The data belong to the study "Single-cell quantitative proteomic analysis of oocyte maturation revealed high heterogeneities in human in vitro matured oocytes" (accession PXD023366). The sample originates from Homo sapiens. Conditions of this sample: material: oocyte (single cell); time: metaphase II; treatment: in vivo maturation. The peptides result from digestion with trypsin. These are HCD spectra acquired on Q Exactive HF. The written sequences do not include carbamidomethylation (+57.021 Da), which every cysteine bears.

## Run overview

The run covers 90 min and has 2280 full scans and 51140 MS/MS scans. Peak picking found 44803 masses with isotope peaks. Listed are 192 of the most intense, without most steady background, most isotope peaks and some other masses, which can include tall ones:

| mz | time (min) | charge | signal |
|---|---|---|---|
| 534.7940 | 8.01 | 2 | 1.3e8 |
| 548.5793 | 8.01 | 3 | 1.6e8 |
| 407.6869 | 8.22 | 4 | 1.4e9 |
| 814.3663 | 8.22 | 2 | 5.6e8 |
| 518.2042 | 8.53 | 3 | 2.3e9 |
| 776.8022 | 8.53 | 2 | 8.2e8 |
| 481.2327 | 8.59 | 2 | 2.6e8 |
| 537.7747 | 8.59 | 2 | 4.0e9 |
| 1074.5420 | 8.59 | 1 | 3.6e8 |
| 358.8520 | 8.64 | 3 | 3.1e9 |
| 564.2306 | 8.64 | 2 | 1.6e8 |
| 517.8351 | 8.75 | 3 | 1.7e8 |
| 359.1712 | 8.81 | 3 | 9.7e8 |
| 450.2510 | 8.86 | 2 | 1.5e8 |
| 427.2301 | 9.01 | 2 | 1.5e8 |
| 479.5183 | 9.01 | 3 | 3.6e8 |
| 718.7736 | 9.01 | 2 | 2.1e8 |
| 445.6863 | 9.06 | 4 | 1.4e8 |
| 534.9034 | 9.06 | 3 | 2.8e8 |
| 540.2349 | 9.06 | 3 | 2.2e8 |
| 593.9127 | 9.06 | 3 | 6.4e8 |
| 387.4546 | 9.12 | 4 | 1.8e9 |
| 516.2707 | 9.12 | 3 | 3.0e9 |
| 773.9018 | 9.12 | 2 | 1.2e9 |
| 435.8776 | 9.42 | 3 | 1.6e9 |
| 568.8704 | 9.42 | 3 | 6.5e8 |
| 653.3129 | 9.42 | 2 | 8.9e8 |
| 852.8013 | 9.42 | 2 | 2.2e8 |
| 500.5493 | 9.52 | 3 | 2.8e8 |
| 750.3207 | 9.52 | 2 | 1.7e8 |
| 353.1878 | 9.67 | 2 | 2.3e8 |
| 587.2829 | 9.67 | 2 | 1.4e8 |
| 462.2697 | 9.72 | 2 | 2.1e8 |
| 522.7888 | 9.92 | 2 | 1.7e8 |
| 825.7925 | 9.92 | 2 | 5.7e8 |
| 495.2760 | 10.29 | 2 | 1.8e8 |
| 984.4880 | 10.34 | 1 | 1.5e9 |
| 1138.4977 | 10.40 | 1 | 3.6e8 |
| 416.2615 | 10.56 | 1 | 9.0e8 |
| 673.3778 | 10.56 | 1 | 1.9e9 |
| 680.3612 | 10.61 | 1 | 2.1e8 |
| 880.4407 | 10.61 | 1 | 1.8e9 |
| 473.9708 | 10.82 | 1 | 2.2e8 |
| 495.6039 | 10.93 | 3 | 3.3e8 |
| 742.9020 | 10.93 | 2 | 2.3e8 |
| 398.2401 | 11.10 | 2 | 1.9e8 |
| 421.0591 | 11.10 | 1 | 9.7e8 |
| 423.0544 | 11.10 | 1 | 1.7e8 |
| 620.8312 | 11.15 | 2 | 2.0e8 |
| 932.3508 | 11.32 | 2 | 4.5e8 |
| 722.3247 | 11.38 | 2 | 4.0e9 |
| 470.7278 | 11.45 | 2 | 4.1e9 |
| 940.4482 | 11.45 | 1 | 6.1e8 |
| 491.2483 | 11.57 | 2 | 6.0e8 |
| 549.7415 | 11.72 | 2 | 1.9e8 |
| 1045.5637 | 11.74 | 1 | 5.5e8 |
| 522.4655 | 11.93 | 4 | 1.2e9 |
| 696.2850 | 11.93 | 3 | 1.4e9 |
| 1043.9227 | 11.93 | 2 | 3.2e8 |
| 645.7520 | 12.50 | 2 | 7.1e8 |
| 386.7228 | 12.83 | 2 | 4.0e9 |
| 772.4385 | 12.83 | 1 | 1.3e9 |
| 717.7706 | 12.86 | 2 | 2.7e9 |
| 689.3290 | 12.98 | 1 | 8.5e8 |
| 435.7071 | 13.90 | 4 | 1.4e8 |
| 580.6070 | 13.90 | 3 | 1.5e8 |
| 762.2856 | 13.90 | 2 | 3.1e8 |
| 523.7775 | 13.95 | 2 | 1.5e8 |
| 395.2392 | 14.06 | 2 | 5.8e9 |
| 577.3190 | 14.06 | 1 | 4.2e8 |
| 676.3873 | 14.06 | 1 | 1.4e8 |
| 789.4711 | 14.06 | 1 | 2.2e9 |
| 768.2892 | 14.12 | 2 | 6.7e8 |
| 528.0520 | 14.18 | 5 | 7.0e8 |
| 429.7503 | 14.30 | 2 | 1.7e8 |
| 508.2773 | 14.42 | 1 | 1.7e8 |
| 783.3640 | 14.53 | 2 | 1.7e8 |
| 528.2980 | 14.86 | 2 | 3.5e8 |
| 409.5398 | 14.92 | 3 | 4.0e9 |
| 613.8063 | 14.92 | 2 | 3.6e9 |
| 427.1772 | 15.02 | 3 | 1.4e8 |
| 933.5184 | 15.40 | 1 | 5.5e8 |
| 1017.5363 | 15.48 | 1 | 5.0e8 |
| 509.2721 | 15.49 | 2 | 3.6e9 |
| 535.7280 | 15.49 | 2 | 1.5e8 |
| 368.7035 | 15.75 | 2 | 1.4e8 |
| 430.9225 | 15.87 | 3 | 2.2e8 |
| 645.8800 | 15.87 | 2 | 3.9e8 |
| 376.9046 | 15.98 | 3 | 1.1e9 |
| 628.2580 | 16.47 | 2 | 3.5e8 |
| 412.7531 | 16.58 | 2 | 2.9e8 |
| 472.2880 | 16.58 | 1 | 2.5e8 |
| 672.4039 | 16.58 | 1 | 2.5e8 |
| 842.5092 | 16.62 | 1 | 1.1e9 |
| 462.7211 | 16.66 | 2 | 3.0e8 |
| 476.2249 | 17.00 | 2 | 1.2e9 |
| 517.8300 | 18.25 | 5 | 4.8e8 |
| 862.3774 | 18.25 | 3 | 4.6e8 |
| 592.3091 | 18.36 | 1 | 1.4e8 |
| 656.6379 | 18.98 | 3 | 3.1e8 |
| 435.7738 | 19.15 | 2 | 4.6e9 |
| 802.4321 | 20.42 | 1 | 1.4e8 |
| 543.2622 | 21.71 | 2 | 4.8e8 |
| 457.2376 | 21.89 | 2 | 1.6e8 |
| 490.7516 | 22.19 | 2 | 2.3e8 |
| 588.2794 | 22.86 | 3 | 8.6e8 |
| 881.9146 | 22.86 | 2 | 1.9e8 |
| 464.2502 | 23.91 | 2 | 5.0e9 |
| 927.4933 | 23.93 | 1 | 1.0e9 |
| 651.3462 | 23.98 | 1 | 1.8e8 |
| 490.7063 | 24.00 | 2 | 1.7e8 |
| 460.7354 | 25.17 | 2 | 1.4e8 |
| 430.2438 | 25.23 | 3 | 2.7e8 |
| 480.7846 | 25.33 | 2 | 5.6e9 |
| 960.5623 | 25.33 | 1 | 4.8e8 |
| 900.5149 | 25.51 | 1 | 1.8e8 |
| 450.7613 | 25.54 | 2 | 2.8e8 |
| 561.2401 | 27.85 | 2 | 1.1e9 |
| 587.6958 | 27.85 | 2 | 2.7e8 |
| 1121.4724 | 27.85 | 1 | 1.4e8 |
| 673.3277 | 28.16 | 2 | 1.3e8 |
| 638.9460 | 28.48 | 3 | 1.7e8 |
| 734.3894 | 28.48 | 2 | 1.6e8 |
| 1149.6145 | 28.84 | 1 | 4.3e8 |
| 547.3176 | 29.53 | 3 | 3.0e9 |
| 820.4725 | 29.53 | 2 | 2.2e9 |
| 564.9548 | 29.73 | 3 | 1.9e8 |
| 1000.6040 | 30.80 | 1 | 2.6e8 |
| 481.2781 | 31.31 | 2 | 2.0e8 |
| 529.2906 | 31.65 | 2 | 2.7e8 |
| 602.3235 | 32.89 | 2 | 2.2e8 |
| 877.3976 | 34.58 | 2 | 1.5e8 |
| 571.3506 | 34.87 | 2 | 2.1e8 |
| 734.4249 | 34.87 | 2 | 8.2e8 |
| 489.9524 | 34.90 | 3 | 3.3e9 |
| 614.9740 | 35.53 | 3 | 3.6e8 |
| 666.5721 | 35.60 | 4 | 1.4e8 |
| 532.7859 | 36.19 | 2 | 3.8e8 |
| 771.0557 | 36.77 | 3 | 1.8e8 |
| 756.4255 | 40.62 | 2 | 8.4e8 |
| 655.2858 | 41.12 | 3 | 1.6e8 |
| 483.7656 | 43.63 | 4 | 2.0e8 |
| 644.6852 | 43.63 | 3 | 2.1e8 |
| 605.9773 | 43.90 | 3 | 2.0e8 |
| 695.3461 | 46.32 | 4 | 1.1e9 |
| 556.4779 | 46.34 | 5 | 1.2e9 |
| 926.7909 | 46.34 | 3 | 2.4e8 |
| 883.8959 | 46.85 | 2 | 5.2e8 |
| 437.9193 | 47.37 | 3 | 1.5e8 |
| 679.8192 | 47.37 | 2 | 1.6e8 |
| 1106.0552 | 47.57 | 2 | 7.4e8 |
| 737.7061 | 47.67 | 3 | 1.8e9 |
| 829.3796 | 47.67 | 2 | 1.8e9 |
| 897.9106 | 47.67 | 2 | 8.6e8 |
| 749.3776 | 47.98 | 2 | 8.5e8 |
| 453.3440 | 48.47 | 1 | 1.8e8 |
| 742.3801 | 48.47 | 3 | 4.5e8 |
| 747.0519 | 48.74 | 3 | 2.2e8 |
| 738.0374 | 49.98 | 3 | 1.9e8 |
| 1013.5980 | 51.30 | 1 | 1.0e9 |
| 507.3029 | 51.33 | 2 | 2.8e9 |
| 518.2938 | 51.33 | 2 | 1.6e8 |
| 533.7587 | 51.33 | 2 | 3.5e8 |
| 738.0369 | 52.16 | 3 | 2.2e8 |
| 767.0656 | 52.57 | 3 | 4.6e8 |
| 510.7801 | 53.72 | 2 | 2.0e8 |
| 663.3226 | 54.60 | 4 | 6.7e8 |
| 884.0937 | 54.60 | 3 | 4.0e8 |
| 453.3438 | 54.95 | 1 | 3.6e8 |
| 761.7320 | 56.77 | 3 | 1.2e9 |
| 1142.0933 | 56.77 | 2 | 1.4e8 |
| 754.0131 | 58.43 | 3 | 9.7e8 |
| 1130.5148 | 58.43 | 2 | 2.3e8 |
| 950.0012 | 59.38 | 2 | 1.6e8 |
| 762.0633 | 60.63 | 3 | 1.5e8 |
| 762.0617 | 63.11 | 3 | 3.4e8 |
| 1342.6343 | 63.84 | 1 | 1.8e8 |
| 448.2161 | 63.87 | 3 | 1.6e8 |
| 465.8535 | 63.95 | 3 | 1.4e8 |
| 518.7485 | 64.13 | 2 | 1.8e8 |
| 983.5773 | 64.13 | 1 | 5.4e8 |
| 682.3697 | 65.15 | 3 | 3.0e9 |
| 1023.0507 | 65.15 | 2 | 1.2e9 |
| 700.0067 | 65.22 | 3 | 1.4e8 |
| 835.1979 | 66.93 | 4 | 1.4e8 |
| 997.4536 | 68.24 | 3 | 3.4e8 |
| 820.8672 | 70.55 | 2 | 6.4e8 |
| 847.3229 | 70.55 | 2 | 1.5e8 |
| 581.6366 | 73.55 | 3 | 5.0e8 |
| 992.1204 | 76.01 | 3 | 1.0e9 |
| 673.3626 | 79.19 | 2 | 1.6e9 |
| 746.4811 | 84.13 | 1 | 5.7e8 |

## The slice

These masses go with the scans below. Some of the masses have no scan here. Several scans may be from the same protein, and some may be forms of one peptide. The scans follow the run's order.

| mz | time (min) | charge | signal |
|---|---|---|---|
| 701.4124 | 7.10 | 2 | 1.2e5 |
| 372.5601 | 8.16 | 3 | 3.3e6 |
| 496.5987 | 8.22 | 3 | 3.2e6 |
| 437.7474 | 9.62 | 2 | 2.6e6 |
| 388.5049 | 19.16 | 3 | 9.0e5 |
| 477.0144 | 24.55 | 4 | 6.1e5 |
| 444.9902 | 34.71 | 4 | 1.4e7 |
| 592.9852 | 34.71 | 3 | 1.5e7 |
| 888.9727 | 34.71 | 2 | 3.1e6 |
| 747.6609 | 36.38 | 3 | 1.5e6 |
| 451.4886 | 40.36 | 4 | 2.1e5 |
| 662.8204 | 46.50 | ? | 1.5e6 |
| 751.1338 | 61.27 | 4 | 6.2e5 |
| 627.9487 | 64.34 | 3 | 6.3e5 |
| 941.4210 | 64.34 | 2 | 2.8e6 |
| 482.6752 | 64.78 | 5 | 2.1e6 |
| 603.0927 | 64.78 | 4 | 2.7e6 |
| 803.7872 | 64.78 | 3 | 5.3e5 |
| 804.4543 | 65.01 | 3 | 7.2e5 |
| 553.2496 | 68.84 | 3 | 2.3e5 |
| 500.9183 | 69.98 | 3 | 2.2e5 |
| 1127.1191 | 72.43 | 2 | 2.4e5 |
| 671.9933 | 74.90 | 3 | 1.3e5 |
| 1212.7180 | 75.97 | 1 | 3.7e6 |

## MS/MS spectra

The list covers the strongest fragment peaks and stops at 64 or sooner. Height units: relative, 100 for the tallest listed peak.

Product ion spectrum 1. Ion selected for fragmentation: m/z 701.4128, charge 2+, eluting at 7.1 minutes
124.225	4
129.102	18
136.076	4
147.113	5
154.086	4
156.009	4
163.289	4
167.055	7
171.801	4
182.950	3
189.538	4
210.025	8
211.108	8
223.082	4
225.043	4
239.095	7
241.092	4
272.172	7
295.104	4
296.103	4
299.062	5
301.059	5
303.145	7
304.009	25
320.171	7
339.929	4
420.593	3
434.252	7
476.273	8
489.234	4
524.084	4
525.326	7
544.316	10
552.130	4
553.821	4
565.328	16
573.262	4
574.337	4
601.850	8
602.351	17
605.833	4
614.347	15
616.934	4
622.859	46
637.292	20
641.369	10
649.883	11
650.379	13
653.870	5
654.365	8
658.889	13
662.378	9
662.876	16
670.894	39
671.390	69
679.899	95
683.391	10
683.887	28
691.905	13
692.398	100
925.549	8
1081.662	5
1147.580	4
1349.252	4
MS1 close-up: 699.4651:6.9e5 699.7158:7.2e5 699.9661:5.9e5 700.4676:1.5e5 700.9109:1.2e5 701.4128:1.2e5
First choice: YRRPFRPRPR picked at isotope +1 (0.50)
Labelled peaks: precursor-NH3(2+) (692.398), b8(2+) (565.328), precursor-H2O(2+) (691.905), b3 (476.273), y7 (925.549), y2 (272.172), y4 (525.326), b2 (320.171), b2-NH3 (303.145), immonium Y (136.076)

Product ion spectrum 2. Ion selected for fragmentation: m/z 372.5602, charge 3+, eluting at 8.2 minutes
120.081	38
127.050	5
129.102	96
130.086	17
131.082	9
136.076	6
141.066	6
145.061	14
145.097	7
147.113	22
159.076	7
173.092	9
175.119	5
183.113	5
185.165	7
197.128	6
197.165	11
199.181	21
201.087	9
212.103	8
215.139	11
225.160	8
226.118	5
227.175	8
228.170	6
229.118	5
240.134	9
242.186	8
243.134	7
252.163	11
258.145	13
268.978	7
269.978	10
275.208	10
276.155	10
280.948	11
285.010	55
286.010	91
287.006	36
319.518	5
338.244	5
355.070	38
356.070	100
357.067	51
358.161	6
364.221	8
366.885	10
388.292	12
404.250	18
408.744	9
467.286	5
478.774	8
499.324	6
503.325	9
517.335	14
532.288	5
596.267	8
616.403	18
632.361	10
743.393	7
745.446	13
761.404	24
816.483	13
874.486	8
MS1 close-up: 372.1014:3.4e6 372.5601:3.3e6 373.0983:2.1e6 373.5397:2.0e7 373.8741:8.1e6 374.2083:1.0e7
First choice: KLLEEVKEK (0.99)
Labelled peaks: y1-H2O (129.102), y6 (761.404), y1 (147.113), y3 (404.250), y1-NH3 (130.086), y2-H2O (258.145), y4(2+) (252.163), y5 (632.361), y2 (276.155), precursor-NH3(3+) (366.885), b2 (242.186), y7 (874.486), b2-NH3 (225.160), y6-H2O (743.393), b4-NH3 (467.286), b3-NH3 (338.244)

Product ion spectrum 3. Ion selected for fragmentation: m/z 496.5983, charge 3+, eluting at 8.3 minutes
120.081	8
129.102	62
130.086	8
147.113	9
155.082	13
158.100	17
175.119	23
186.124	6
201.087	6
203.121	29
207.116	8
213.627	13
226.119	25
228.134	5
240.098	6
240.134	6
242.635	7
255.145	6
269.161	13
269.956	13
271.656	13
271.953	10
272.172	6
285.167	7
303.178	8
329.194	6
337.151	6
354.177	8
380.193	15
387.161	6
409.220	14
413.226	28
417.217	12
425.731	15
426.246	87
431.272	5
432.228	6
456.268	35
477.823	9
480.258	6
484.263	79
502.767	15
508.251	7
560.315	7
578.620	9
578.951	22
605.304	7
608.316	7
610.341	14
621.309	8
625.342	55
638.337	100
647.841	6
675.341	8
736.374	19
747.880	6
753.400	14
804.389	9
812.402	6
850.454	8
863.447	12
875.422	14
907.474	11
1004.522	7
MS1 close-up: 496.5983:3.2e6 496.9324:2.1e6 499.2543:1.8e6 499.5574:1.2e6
First choice: RQQAPGPQQAPGPR (0.99)
Labelled peaks: b6 (638.337), y4 (426.246), b4 (484.263), y6 (625.342), a4 (456.268), b3 (413.226), internal-PQ (226.119), y1 (175.119), y7-NH3 (736.374), y8(2+) (425.731), y10(2+) (502.767), internal-PGPQ (380.193), y4-NH3 (409.220), a6 (610.341), y7 (753.400), internal-PG (155.082), y4(2+) (213.627), b8 (863.447), y8-NH3(2+) (417.217), y9 (907.474), internal-PQQ (354.177), b3(2+) (207.116), b6-NH3 (621.309), y8 (850.454), internal-PGPQQ (508.251), y6-NH3 (608.316), b2 (285.167), b4(2+) (242.635), y10 (1004.522), b8(2+) (432.228), y3 (329.194), y5-NH3 (480.258), y2 (272.172), y2-NH3 (255.145)

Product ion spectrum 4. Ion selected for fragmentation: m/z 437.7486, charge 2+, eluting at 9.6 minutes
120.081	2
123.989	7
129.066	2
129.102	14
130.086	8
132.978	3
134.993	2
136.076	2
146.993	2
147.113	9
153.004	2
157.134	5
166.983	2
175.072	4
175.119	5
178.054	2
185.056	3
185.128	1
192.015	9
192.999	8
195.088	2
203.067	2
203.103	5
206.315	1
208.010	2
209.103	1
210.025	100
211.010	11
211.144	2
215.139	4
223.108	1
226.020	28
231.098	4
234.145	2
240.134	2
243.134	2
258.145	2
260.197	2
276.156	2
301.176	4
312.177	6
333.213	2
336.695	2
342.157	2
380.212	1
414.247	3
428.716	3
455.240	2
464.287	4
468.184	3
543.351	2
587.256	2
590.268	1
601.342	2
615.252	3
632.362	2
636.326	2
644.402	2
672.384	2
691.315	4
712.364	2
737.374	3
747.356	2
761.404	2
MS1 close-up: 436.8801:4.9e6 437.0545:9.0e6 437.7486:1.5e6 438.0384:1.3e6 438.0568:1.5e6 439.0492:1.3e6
First choice: LEEVKEK (0.40); alternatively TETPIVSK (0.20)
Different peptides fit this precursor.
Labelled peaks (best match): y1-H2O (129.102), y1 (147.113), y1-NH3 (130.086), a2 (215.139), y6 (761.404), y5 (632.362), y2-H2O (258.145), b2 (243.134), y2 (276.156)

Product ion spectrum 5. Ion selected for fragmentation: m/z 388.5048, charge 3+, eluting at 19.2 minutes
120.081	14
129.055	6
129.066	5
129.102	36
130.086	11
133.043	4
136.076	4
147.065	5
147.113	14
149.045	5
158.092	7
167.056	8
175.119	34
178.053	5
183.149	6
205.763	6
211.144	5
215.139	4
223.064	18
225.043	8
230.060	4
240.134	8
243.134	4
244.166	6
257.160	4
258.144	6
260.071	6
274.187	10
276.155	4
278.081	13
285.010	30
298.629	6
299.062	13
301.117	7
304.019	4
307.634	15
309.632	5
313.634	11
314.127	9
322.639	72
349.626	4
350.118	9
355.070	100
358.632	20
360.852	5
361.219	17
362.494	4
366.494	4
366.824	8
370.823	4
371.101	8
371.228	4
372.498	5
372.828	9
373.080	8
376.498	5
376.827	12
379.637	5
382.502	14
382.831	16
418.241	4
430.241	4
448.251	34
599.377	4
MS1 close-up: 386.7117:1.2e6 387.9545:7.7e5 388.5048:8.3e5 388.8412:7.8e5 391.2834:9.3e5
First choice: QSFLSDSSVR, carrying a calcium ion in place of two protons (+37.947 Da) at an undetermined site (0.90)
Labelled peaks: y4 (448.251), y1 (175.119), y3 (361.219), precursor-NH3(3+) (382.831), immonium F (120.081), precursor-H2O(3+) (382.502), y2 (274.187), y1-NH3 (158.092), y5(2+) (301.117), y4-H2O (430.241), y2-NH3 (257.160)

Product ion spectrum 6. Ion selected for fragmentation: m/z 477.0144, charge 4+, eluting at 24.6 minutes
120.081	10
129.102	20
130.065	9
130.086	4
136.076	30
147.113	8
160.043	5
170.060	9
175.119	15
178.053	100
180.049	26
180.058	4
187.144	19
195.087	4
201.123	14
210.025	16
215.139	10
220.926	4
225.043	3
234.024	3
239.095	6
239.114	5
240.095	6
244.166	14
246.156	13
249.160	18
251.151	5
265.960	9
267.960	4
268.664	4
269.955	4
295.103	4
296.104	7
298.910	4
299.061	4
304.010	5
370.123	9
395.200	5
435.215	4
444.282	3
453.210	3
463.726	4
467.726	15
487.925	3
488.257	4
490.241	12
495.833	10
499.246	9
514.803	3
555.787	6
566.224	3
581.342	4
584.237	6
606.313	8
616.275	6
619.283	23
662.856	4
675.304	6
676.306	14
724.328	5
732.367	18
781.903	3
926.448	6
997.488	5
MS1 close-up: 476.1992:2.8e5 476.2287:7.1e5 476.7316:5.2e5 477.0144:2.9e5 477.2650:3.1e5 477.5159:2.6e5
First choice: KTLTHLTLAGHIEWER (0.99)
Labelled peaks: y4 (619.283), y5 (732.367), y1 (175.119), y3 (490.241), y8(2+) (499.246), y10(2+) (606.313), y9(2+) (555.787), y7 (926.448), y8 (997.488), b5 (581.342), y6(2+) (435.215), y11(2+) (662.856), y12(3+) iso1 (488.257), y7(2+) (463.726), b4 (444.282), y13(2+) (781.903), y12(3+) (487.925)

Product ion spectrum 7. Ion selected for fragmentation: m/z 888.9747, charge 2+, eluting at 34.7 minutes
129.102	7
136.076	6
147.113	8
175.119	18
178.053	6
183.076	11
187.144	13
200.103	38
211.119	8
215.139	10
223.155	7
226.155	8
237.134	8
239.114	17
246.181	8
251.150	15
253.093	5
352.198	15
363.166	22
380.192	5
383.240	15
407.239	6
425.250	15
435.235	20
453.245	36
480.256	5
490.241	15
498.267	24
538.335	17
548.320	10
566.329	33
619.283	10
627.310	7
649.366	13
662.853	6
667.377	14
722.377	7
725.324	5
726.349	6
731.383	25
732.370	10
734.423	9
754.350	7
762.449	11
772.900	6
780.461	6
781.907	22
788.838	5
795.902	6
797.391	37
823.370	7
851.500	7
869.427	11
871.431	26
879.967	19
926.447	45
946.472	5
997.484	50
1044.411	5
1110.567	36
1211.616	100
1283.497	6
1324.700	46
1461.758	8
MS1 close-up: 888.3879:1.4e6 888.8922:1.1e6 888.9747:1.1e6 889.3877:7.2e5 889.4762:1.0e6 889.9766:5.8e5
Compared with scan 6, the neutral mass is about 128.09 Da lighter. Shared peaks include scan 6's y1, y3, y4, y5, y7, y8, y11(2+) and y13(2+). Moved by the same mass: scan 6's b5 to 453.245 (b4 here).
First choice: TLTHLTLAGHIEWER (0.99)
Labelled peaks: y10 (1211.616), y8 (997.484), y11 (1324.700), y7 (926.447), y9 (1110.567), b4 (453.245), b5 (566.329), y12(2+) (731.383), y13(2+) (781.907), b4-H2O (435.235), precursor-H2O(2+) (879.967), y1 (175.119), internal-TH (239.114), a5 (538.335), internal-LTH (352.198), internal-HL (251.150), y3 (490.241), a4 (425.250), b6 (667.377), b6-H2O (649.366), a2 (187.144), y6 (869.427), b7-H2O (762.449), b5-H2O (548.320), b2 (215.139), y4 (619.283), y5 (732.370), internal-TH-CO (211.119), y12 (1461.758), y12-H2O(2+) (722.377), b8 (851.500), internal-HL-CO (223.155), b7 (780.461), y13-H2O(2+) (772.900), y11(2+) (662.853), internal-HIE (380.192)

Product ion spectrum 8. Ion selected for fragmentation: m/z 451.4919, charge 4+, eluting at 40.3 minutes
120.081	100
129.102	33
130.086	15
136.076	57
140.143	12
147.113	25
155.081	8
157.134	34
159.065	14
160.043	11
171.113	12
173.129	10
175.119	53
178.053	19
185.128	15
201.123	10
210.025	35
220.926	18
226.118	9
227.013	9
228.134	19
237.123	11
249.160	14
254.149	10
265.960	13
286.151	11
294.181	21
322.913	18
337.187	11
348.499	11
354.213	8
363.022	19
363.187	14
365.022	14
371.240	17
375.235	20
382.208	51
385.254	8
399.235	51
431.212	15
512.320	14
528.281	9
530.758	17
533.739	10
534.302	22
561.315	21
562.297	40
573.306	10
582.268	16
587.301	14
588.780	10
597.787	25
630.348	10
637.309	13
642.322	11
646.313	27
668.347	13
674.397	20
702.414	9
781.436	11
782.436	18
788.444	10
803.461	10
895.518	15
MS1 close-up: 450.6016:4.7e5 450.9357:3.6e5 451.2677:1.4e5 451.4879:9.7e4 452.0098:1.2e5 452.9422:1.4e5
First choice: KGVNLPGAAVDLPAVSEK plus a potassium ion in place of a proton (+37.956 Da), site not determined (0.40)
Labelled peaks: b4-NH3 (382.208), b4 (399.235), y1-H2O (129.102), y13(2+) (646.313), y12(2+) (597.787), y1 (147.113), a4 (371.240), b11(2+) (530.758), y1-NH3 (130.086), b12(2+) (587.301), y3 (363.187), b5 (512.320), y13-H2O(2+) (637.309), y12-H2O(2+) (588.780), y6 (630.348), internal-PGA (226.118)

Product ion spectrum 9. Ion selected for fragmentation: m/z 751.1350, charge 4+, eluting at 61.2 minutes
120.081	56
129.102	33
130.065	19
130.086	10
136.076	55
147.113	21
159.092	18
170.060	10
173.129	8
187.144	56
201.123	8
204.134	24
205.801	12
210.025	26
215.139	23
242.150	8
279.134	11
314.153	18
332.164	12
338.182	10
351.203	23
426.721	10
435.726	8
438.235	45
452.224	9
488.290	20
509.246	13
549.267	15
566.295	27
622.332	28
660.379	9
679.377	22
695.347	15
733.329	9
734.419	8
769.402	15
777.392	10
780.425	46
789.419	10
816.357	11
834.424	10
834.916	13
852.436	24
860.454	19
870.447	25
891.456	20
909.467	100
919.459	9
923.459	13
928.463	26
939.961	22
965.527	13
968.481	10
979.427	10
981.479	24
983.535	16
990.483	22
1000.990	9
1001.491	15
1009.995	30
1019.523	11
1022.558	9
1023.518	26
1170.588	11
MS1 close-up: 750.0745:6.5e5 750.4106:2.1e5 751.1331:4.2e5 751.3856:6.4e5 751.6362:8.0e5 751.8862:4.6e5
First choice: LSHNGIFTLYSYRDPNTIETLQSFGK (0.99)
Labelled peaks: y8 (909.467), immonium F (120.081), internal-TL-CO (187.144), immonium Y (136.076), y7 (780.425), y4 (438.235), y1-H2O (129.102), y17(2+) (1009.995), b6 (622.332), y5 (566.295), y16(2+) (928.463), b8 (870.447), y2 (204.134), b8-H2O (852.436), b17-H2O(2+) (981.479), internal-TL (215.139), y3 (351.203), y6 (679.377), b16(2+) (939.961), b17(2+) (990.483), y1 (147.113), y8-H2O (891.456), b9 (983.535), b7 (769.402), y5-NH3 (549.267), y17-NH3(2+) (1001.491), b5 (509.246), b9-H2O (965.527), b3 (338.182), b8-H2O(2+) (426.721), y1-NH3 (130.086), y9 (1022.558), y16-H2O(2+) (919.459), y17-H2O(2+) (1000.990), b4 (452.224), a2 (173.129), b8(2+) (435.726), b2 (201.123), internal-LQ (242.150)

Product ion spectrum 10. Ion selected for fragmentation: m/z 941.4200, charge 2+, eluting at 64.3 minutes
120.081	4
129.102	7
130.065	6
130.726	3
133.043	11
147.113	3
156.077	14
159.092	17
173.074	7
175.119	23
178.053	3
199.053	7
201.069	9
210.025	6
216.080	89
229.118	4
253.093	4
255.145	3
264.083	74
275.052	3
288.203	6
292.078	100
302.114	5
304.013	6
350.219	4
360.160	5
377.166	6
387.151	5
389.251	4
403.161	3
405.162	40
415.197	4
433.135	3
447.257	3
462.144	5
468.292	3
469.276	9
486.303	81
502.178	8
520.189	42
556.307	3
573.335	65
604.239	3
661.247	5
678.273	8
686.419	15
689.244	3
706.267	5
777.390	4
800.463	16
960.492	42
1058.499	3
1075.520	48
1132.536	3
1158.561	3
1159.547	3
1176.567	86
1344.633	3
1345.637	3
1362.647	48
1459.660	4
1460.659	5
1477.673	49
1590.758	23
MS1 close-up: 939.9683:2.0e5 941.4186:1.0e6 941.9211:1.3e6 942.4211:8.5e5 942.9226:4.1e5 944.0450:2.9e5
First choice: CMLDWTDCNLSPTLR (0.99)
Labelled peaks: b2 (292.078), y10 (1176.567), y4 (486.303), a2 (264.083), y5 (573.335), y12 (1477.673), y9 (1075.520), y11 (1362.647), b4 (520.189), y8 (960.492), b3 (405.162), y13 (1590.758), y1 (175.119), immonium W (159.092), y7 (800.463), y6 (686.419), a1 (133.043), y4-NH3 (469.276), b4-H2O (502.178), a5 (678.273), y2 (288.203), a3 (377.166), b3-H2O (387.151), b5 (706.267), internal-DW (302.114), y12-NH3 (1460.659), internal-MLD (360.160), y3 (389.251), internal-LD (229.118), internal-LDW (415.197), y12-H2O (1459.660), y11-H2O iso1 (1345.637), y10-H2O (1158.561), y10-NH3 (1159.547), internal-DWT (403.161), y5-NH3 (556.307), y9-NH3 (1058.499), y11-H2O (1344.633), y4-H2O (468.292)

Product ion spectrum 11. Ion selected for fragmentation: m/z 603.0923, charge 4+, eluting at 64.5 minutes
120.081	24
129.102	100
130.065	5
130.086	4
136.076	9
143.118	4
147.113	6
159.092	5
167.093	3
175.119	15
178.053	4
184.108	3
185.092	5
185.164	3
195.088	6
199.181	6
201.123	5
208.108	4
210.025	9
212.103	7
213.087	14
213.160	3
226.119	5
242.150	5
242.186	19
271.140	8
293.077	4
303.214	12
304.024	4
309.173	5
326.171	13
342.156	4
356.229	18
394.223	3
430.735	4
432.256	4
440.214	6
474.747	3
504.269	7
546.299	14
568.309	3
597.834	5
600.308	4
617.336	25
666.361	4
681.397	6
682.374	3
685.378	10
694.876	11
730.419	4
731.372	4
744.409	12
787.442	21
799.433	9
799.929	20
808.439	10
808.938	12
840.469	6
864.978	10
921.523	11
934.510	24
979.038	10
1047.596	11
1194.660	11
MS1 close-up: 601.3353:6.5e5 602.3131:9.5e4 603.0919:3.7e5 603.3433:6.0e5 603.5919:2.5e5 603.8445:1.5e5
First choice: LKNPDLIQVGHFLFGLANEKR (0.99)
Labelled peaks: y5 (617.336), immonium F (120.081), y8 (934.510), y7 (787.442), y14-NH3(2+) (799.929), b2 (242.186), b3 (356.229), y1 (175.119), y4 (546.299), internal-PD (213.087), internal-PDL (326.171), y2 (303.214), y14(2+) iso1 (808.938), y13(2+) (744.409), y16(2+) (921.523), y9 (1047.596), y10 (1194.660), y12(2+) (694.876), y14(2+) (808.439), y15(2+) (864.978), y17(2+) (979.038), y18(3+) (685.378), y14-H2O(2+) (799.433), internal-NP (212.103), b6 (681.397), internal-NPDL (440.214), b15(2+) (840.469), internal-GH (195.088), y5(2+) (309.173), y10(2+) (597.834), internal-IQ (242.150), internal-PD-CO (185.092), y11(2+) (666.361), y6 (730.419), y3 (432.256), y5-NH3 (600.308), internal-GHF (342.156), internal-GH-CO (167.093), b5 (568.309), internal-NP-CO (184.108), y7(2+) (394.223)

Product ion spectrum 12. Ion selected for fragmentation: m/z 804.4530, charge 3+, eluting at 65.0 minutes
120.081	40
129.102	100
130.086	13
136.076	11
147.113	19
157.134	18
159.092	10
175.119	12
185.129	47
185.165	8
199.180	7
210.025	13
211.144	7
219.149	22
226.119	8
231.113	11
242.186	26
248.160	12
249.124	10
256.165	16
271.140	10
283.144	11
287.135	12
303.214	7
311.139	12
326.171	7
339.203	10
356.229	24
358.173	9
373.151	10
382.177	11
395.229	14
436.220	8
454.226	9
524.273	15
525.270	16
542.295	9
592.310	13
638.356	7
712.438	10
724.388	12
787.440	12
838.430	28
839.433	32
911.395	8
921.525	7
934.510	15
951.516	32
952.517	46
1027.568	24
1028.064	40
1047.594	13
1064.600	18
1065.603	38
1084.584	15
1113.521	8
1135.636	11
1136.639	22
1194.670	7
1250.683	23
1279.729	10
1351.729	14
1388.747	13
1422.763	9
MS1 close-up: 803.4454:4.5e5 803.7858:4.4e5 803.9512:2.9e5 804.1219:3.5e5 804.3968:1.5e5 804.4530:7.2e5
First choice: LKNPDLIQVGHFLFGLANEKR picked at isotope +2 (0.99)
Labelled peaks: immonium F (120.081), y18(2+) iso1 (1028.064), b2 (242.186), y18(2+) (1027.568), b3 (356.229), y8 (934.510), y19(2+) (1084.584), y12 (1388.747), y9 (1047.594), y7 (787.440), y1 (175.119), b3-NH3 (339.203), y16(2+) (921.525), internal-PDL (326.171), y10 (1194.670), y2 (303.214)

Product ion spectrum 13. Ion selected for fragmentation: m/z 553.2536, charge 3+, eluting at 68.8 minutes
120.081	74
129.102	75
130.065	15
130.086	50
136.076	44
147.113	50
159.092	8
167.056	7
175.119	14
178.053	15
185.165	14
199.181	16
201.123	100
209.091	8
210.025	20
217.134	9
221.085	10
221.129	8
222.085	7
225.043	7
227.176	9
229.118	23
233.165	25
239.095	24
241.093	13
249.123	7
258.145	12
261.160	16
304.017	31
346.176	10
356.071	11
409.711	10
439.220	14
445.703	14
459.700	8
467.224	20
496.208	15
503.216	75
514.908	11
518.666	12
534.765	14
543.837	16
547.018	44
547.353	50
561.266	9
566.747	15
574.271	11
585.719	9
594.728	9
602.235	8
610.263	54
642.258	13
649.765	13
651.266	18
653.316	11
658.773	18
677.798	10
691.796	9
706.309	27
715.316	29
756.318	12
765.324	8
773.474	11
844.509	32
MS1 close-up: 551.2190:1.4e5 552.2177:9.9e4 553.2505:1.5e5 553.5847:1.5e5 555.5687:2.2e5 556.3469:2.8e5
First choice: DLLIAYYDVDYEK + a potassium ion in place of a proton (+37.956 Da) (site open) (0.90)
Labelled peaks: a2 (201.123), y1-H2O (129.102), y1-NH3 (130.086), y1 (147.113), immonium Y (136.076), y11(2+) (715.316), y11-H2O(2+) (706.309), b2 (229.118), y10(2+) (658.773), y3 (439.220), y10-H2O(2+) (649.765), y2-H2O (258.145), y5 (653.316), y12(3+) (514.908), y9(2+) (602.235)

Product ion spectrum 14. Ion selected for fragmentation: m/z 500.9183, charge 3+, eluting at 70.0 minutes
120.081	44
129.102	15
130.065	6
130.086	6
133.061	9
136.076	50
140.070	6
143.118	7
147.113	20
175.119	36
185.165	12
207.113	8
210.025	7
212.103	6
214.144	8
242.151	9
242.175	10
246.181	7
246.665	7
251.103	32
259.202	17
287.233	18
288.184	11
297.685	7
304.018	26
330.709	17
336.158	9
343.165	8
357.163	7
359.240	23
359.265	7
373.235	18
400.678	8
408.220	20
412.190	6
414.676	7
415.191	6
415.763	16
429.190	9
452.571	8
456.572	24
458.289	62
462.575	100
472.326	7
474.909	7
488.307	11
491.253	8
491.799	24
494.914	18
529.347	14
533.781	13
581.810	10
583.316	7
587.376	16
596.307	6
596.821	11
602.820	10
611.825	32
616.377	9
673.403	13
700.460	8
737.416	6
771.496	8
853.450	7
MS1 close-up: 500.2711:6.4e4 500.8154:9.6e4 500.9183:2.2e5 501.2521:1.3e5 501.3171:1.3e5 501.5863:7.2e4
First choice: DYGVLLEGSGLALR + a calcium ion in place of two protons (+37.947 Da) (site open) (0.90)
Labelled peaks: y13(3+) (462.575), immonium Y (136.076), y1 (175.119), y12(2+) (611.825), a2 (251.103), y3 (359.240), y12(3+) (408.220), precursor-H2O(3+) (494.914), y5 (529.347), y7 (673.403), y10(2+) (533.781), y12-H2O(2+) (602.820), internal-GLA (242.151), y6 (616.377), y11(2+) (583.316), y4 (472.326)

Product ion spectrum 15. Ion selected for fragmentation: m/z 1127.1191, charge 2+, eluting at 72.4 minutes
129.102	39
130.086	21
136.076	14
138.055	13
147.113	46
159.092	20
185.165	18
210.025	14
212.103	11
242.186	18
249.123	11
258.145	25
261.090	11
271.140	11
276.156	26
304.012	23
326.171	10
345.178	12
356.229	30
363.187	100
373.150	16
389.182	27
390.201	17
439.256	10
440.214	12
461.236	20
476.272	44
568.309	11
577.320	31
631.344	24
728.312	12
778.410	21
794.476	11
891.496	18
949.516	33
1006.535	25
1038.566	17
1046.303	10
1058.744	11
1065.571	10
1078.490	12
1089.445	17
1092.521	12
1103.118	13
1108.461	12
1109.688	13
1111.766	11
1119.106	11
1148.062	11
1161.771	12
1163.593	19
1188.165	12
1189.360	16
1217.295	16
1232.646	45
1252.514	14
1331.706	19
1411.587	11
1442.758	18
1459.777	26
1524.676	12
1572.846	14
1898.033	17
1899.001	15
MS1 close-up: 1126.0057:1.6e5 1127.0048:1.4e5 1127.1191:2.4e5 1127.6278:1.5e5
Relative to scan 11, the neutral mass is about 156.12 Da lighter. The peaks in common include that scan's b2, b3 and b5. Shifted by that mass: that scan's y8 to 778.410 (y7 here), y9 to 891.496 (y8 here), y10 to 1038.566 (y9 here).
First choice: LKNPDLIQVGHFLFGLANEK (0.90)
Labelled peaks: y1 (147.113), y11 (1232.646), y1-H2O (129.102), y17(2+) (949.516), b3 (356.229), y13 (1459.777), y2 (276.156), y18(2+) (1006.535), y2-H2O (258.145), y6 (631.344), y7 (778.410), y1-NH3 (130.086), y4 (461.236), y12 (1331.706), b2 (242.186), y13-NH3 (1442.758), y8 (891.496), y3 (390.201), y9 (1038.566), y17 (1898.033), y14 (1572.846), internal-NPDL (440.214), internal-NP (212.103), b7 (794.476), b5 (568.309), internal-PDLI (439.256), internal-PDL (326.171)

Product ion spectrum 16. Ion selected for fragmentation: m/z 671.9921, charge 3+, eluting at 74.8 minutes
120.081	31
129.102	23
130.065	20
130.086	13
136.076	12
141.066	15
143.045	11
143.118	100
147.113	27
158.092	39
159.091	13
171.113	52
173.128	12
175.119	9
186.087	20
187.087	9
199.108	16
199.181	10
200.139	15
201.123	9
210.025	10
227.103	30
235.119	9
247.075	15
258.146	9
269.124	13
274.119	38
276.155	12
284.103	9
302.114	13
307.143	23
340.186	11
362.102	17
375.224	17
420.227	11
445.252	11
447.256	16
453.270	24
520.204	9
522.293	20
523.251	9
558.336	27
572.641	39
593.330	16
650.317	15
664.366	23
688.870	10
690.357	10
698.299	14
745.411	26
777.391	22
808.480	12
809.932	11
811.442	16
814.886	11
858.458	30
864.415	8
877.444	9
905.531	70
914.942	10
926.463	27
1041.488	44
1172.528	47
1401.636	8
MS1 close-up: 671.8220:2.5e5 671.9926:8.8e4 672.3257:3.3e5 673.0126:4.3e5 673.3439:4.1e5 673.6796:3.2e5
First choice: NATVNILEEMNLTELCK + a sodium ion in place of a proton (+21.982 Da) (site open) (0.90)
Labelled peaks: a2 (158.092), y1 (147.113), y2 (307.143), y1-H2O (129.102), b2 (186.087), y5 (650.317), b3-H2O (269.124), y1-NH3 (130.086), y3 (420.227), y13(2+) (814.886), y15(2+) (914.942), b8 (877.444), y11 (1401.636), y14(2+) (864.415)

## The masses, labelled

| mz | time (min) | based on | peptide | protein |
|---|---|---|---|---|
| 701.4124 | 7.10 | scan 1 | YRRPFRPRPR picked at isotope +1 (uncertain) | YBX2, if the peptide is right |
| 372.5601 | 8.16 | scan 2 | KLLEEVKEK | NLRP7 |
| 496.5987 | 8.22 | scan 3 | RQQAPGPQQAPGPR | YBX2 |
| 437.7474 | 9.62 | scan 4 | LEEVKEK (only a guess) | NLRP7, if the peptide is right |
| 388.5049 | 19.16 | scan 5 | QSFLSDSSVR plus a calcium ion in place of two protons (+37.947 Da), site not determined | NLRP7 |
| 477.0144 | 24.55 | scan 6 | KTLTHLTLAGHIEWER | NLRP7 |
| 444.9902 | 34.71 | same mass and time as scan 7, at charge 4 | TLTHLTLAGHIEWER | NLRP7 |
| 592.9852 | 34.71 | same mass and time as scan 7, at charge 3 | TLTHLTLAGHIEWER | NLRP7 |
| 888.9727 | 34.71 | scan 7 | TLTHLTLAGHIEWER | NLRP7 |
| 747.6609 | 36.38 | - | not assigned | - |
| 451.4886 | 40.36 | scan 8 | KGVNLPGAAVDLPAVSEK plus a potassium ion in place of a proton (+37.956 Da), site not determined (only a guess) | PKM, if the peptide is right |
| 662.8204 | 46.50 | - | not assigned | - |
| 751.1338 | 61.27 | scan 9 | LSHNGIFTLYSYRDPNTIETLQSFGK | PITRM1 |
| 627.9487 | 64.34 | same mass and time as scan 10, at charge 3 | CMLDWTDCNLSPTLR | NLRP7 |
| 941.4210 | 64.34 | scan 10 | CMLDWTDCNLSPTLR | NLRP7 |
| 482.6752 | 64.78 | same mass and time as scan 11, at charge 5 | LKNPDLIQVGHFLFGLANEKR | NLRP7 |
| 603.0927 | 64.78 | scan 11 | LKNPDLIQVGHFLFGLANEKR | NLRP7 |
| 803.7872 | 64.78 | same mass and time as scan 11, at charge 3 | LKNPDLIQVGHFLFGLANEKR | NLRP7 |
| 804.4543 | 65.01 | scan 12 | LKNPDLIQVGHFLFGLANEKR picked at isotope +2 | NLRP7 |
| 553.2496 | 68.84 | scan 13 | DLLIAYYDVDYEK plus a potassium ion in place of a proton (+37.956 Da), site not determined | PDIA3 |
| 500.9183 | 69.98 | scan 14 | DYGVLLEGSGLALR with a calcium ion in place of two protons (+37.947 Da); the site is not settled | PRDX3 |
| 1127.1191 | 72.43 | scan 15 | LKNPDLIQVGHFLFGLANEK | NLRP7 |
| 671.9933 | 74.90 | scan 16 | NATVNILEEMNLTELCK and a sodium ion in place of a proton (+21.982 Da), position not fixed by the fragments | NLRP7 |
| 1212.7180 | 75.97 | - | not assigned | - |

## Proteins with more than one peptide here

- Scans 2, 5, 6, 7, 10, 11, 12, 15 and 16: 8 peptides of NACHT, LRR and PYD domains-containing protein 7 (NLRP7, Q8WX94). These scans cover residues 69-85, 191-205, 510-530, 684-693, 731-746 and 949-957 of its 980 residues. Scan 4 may belong here too.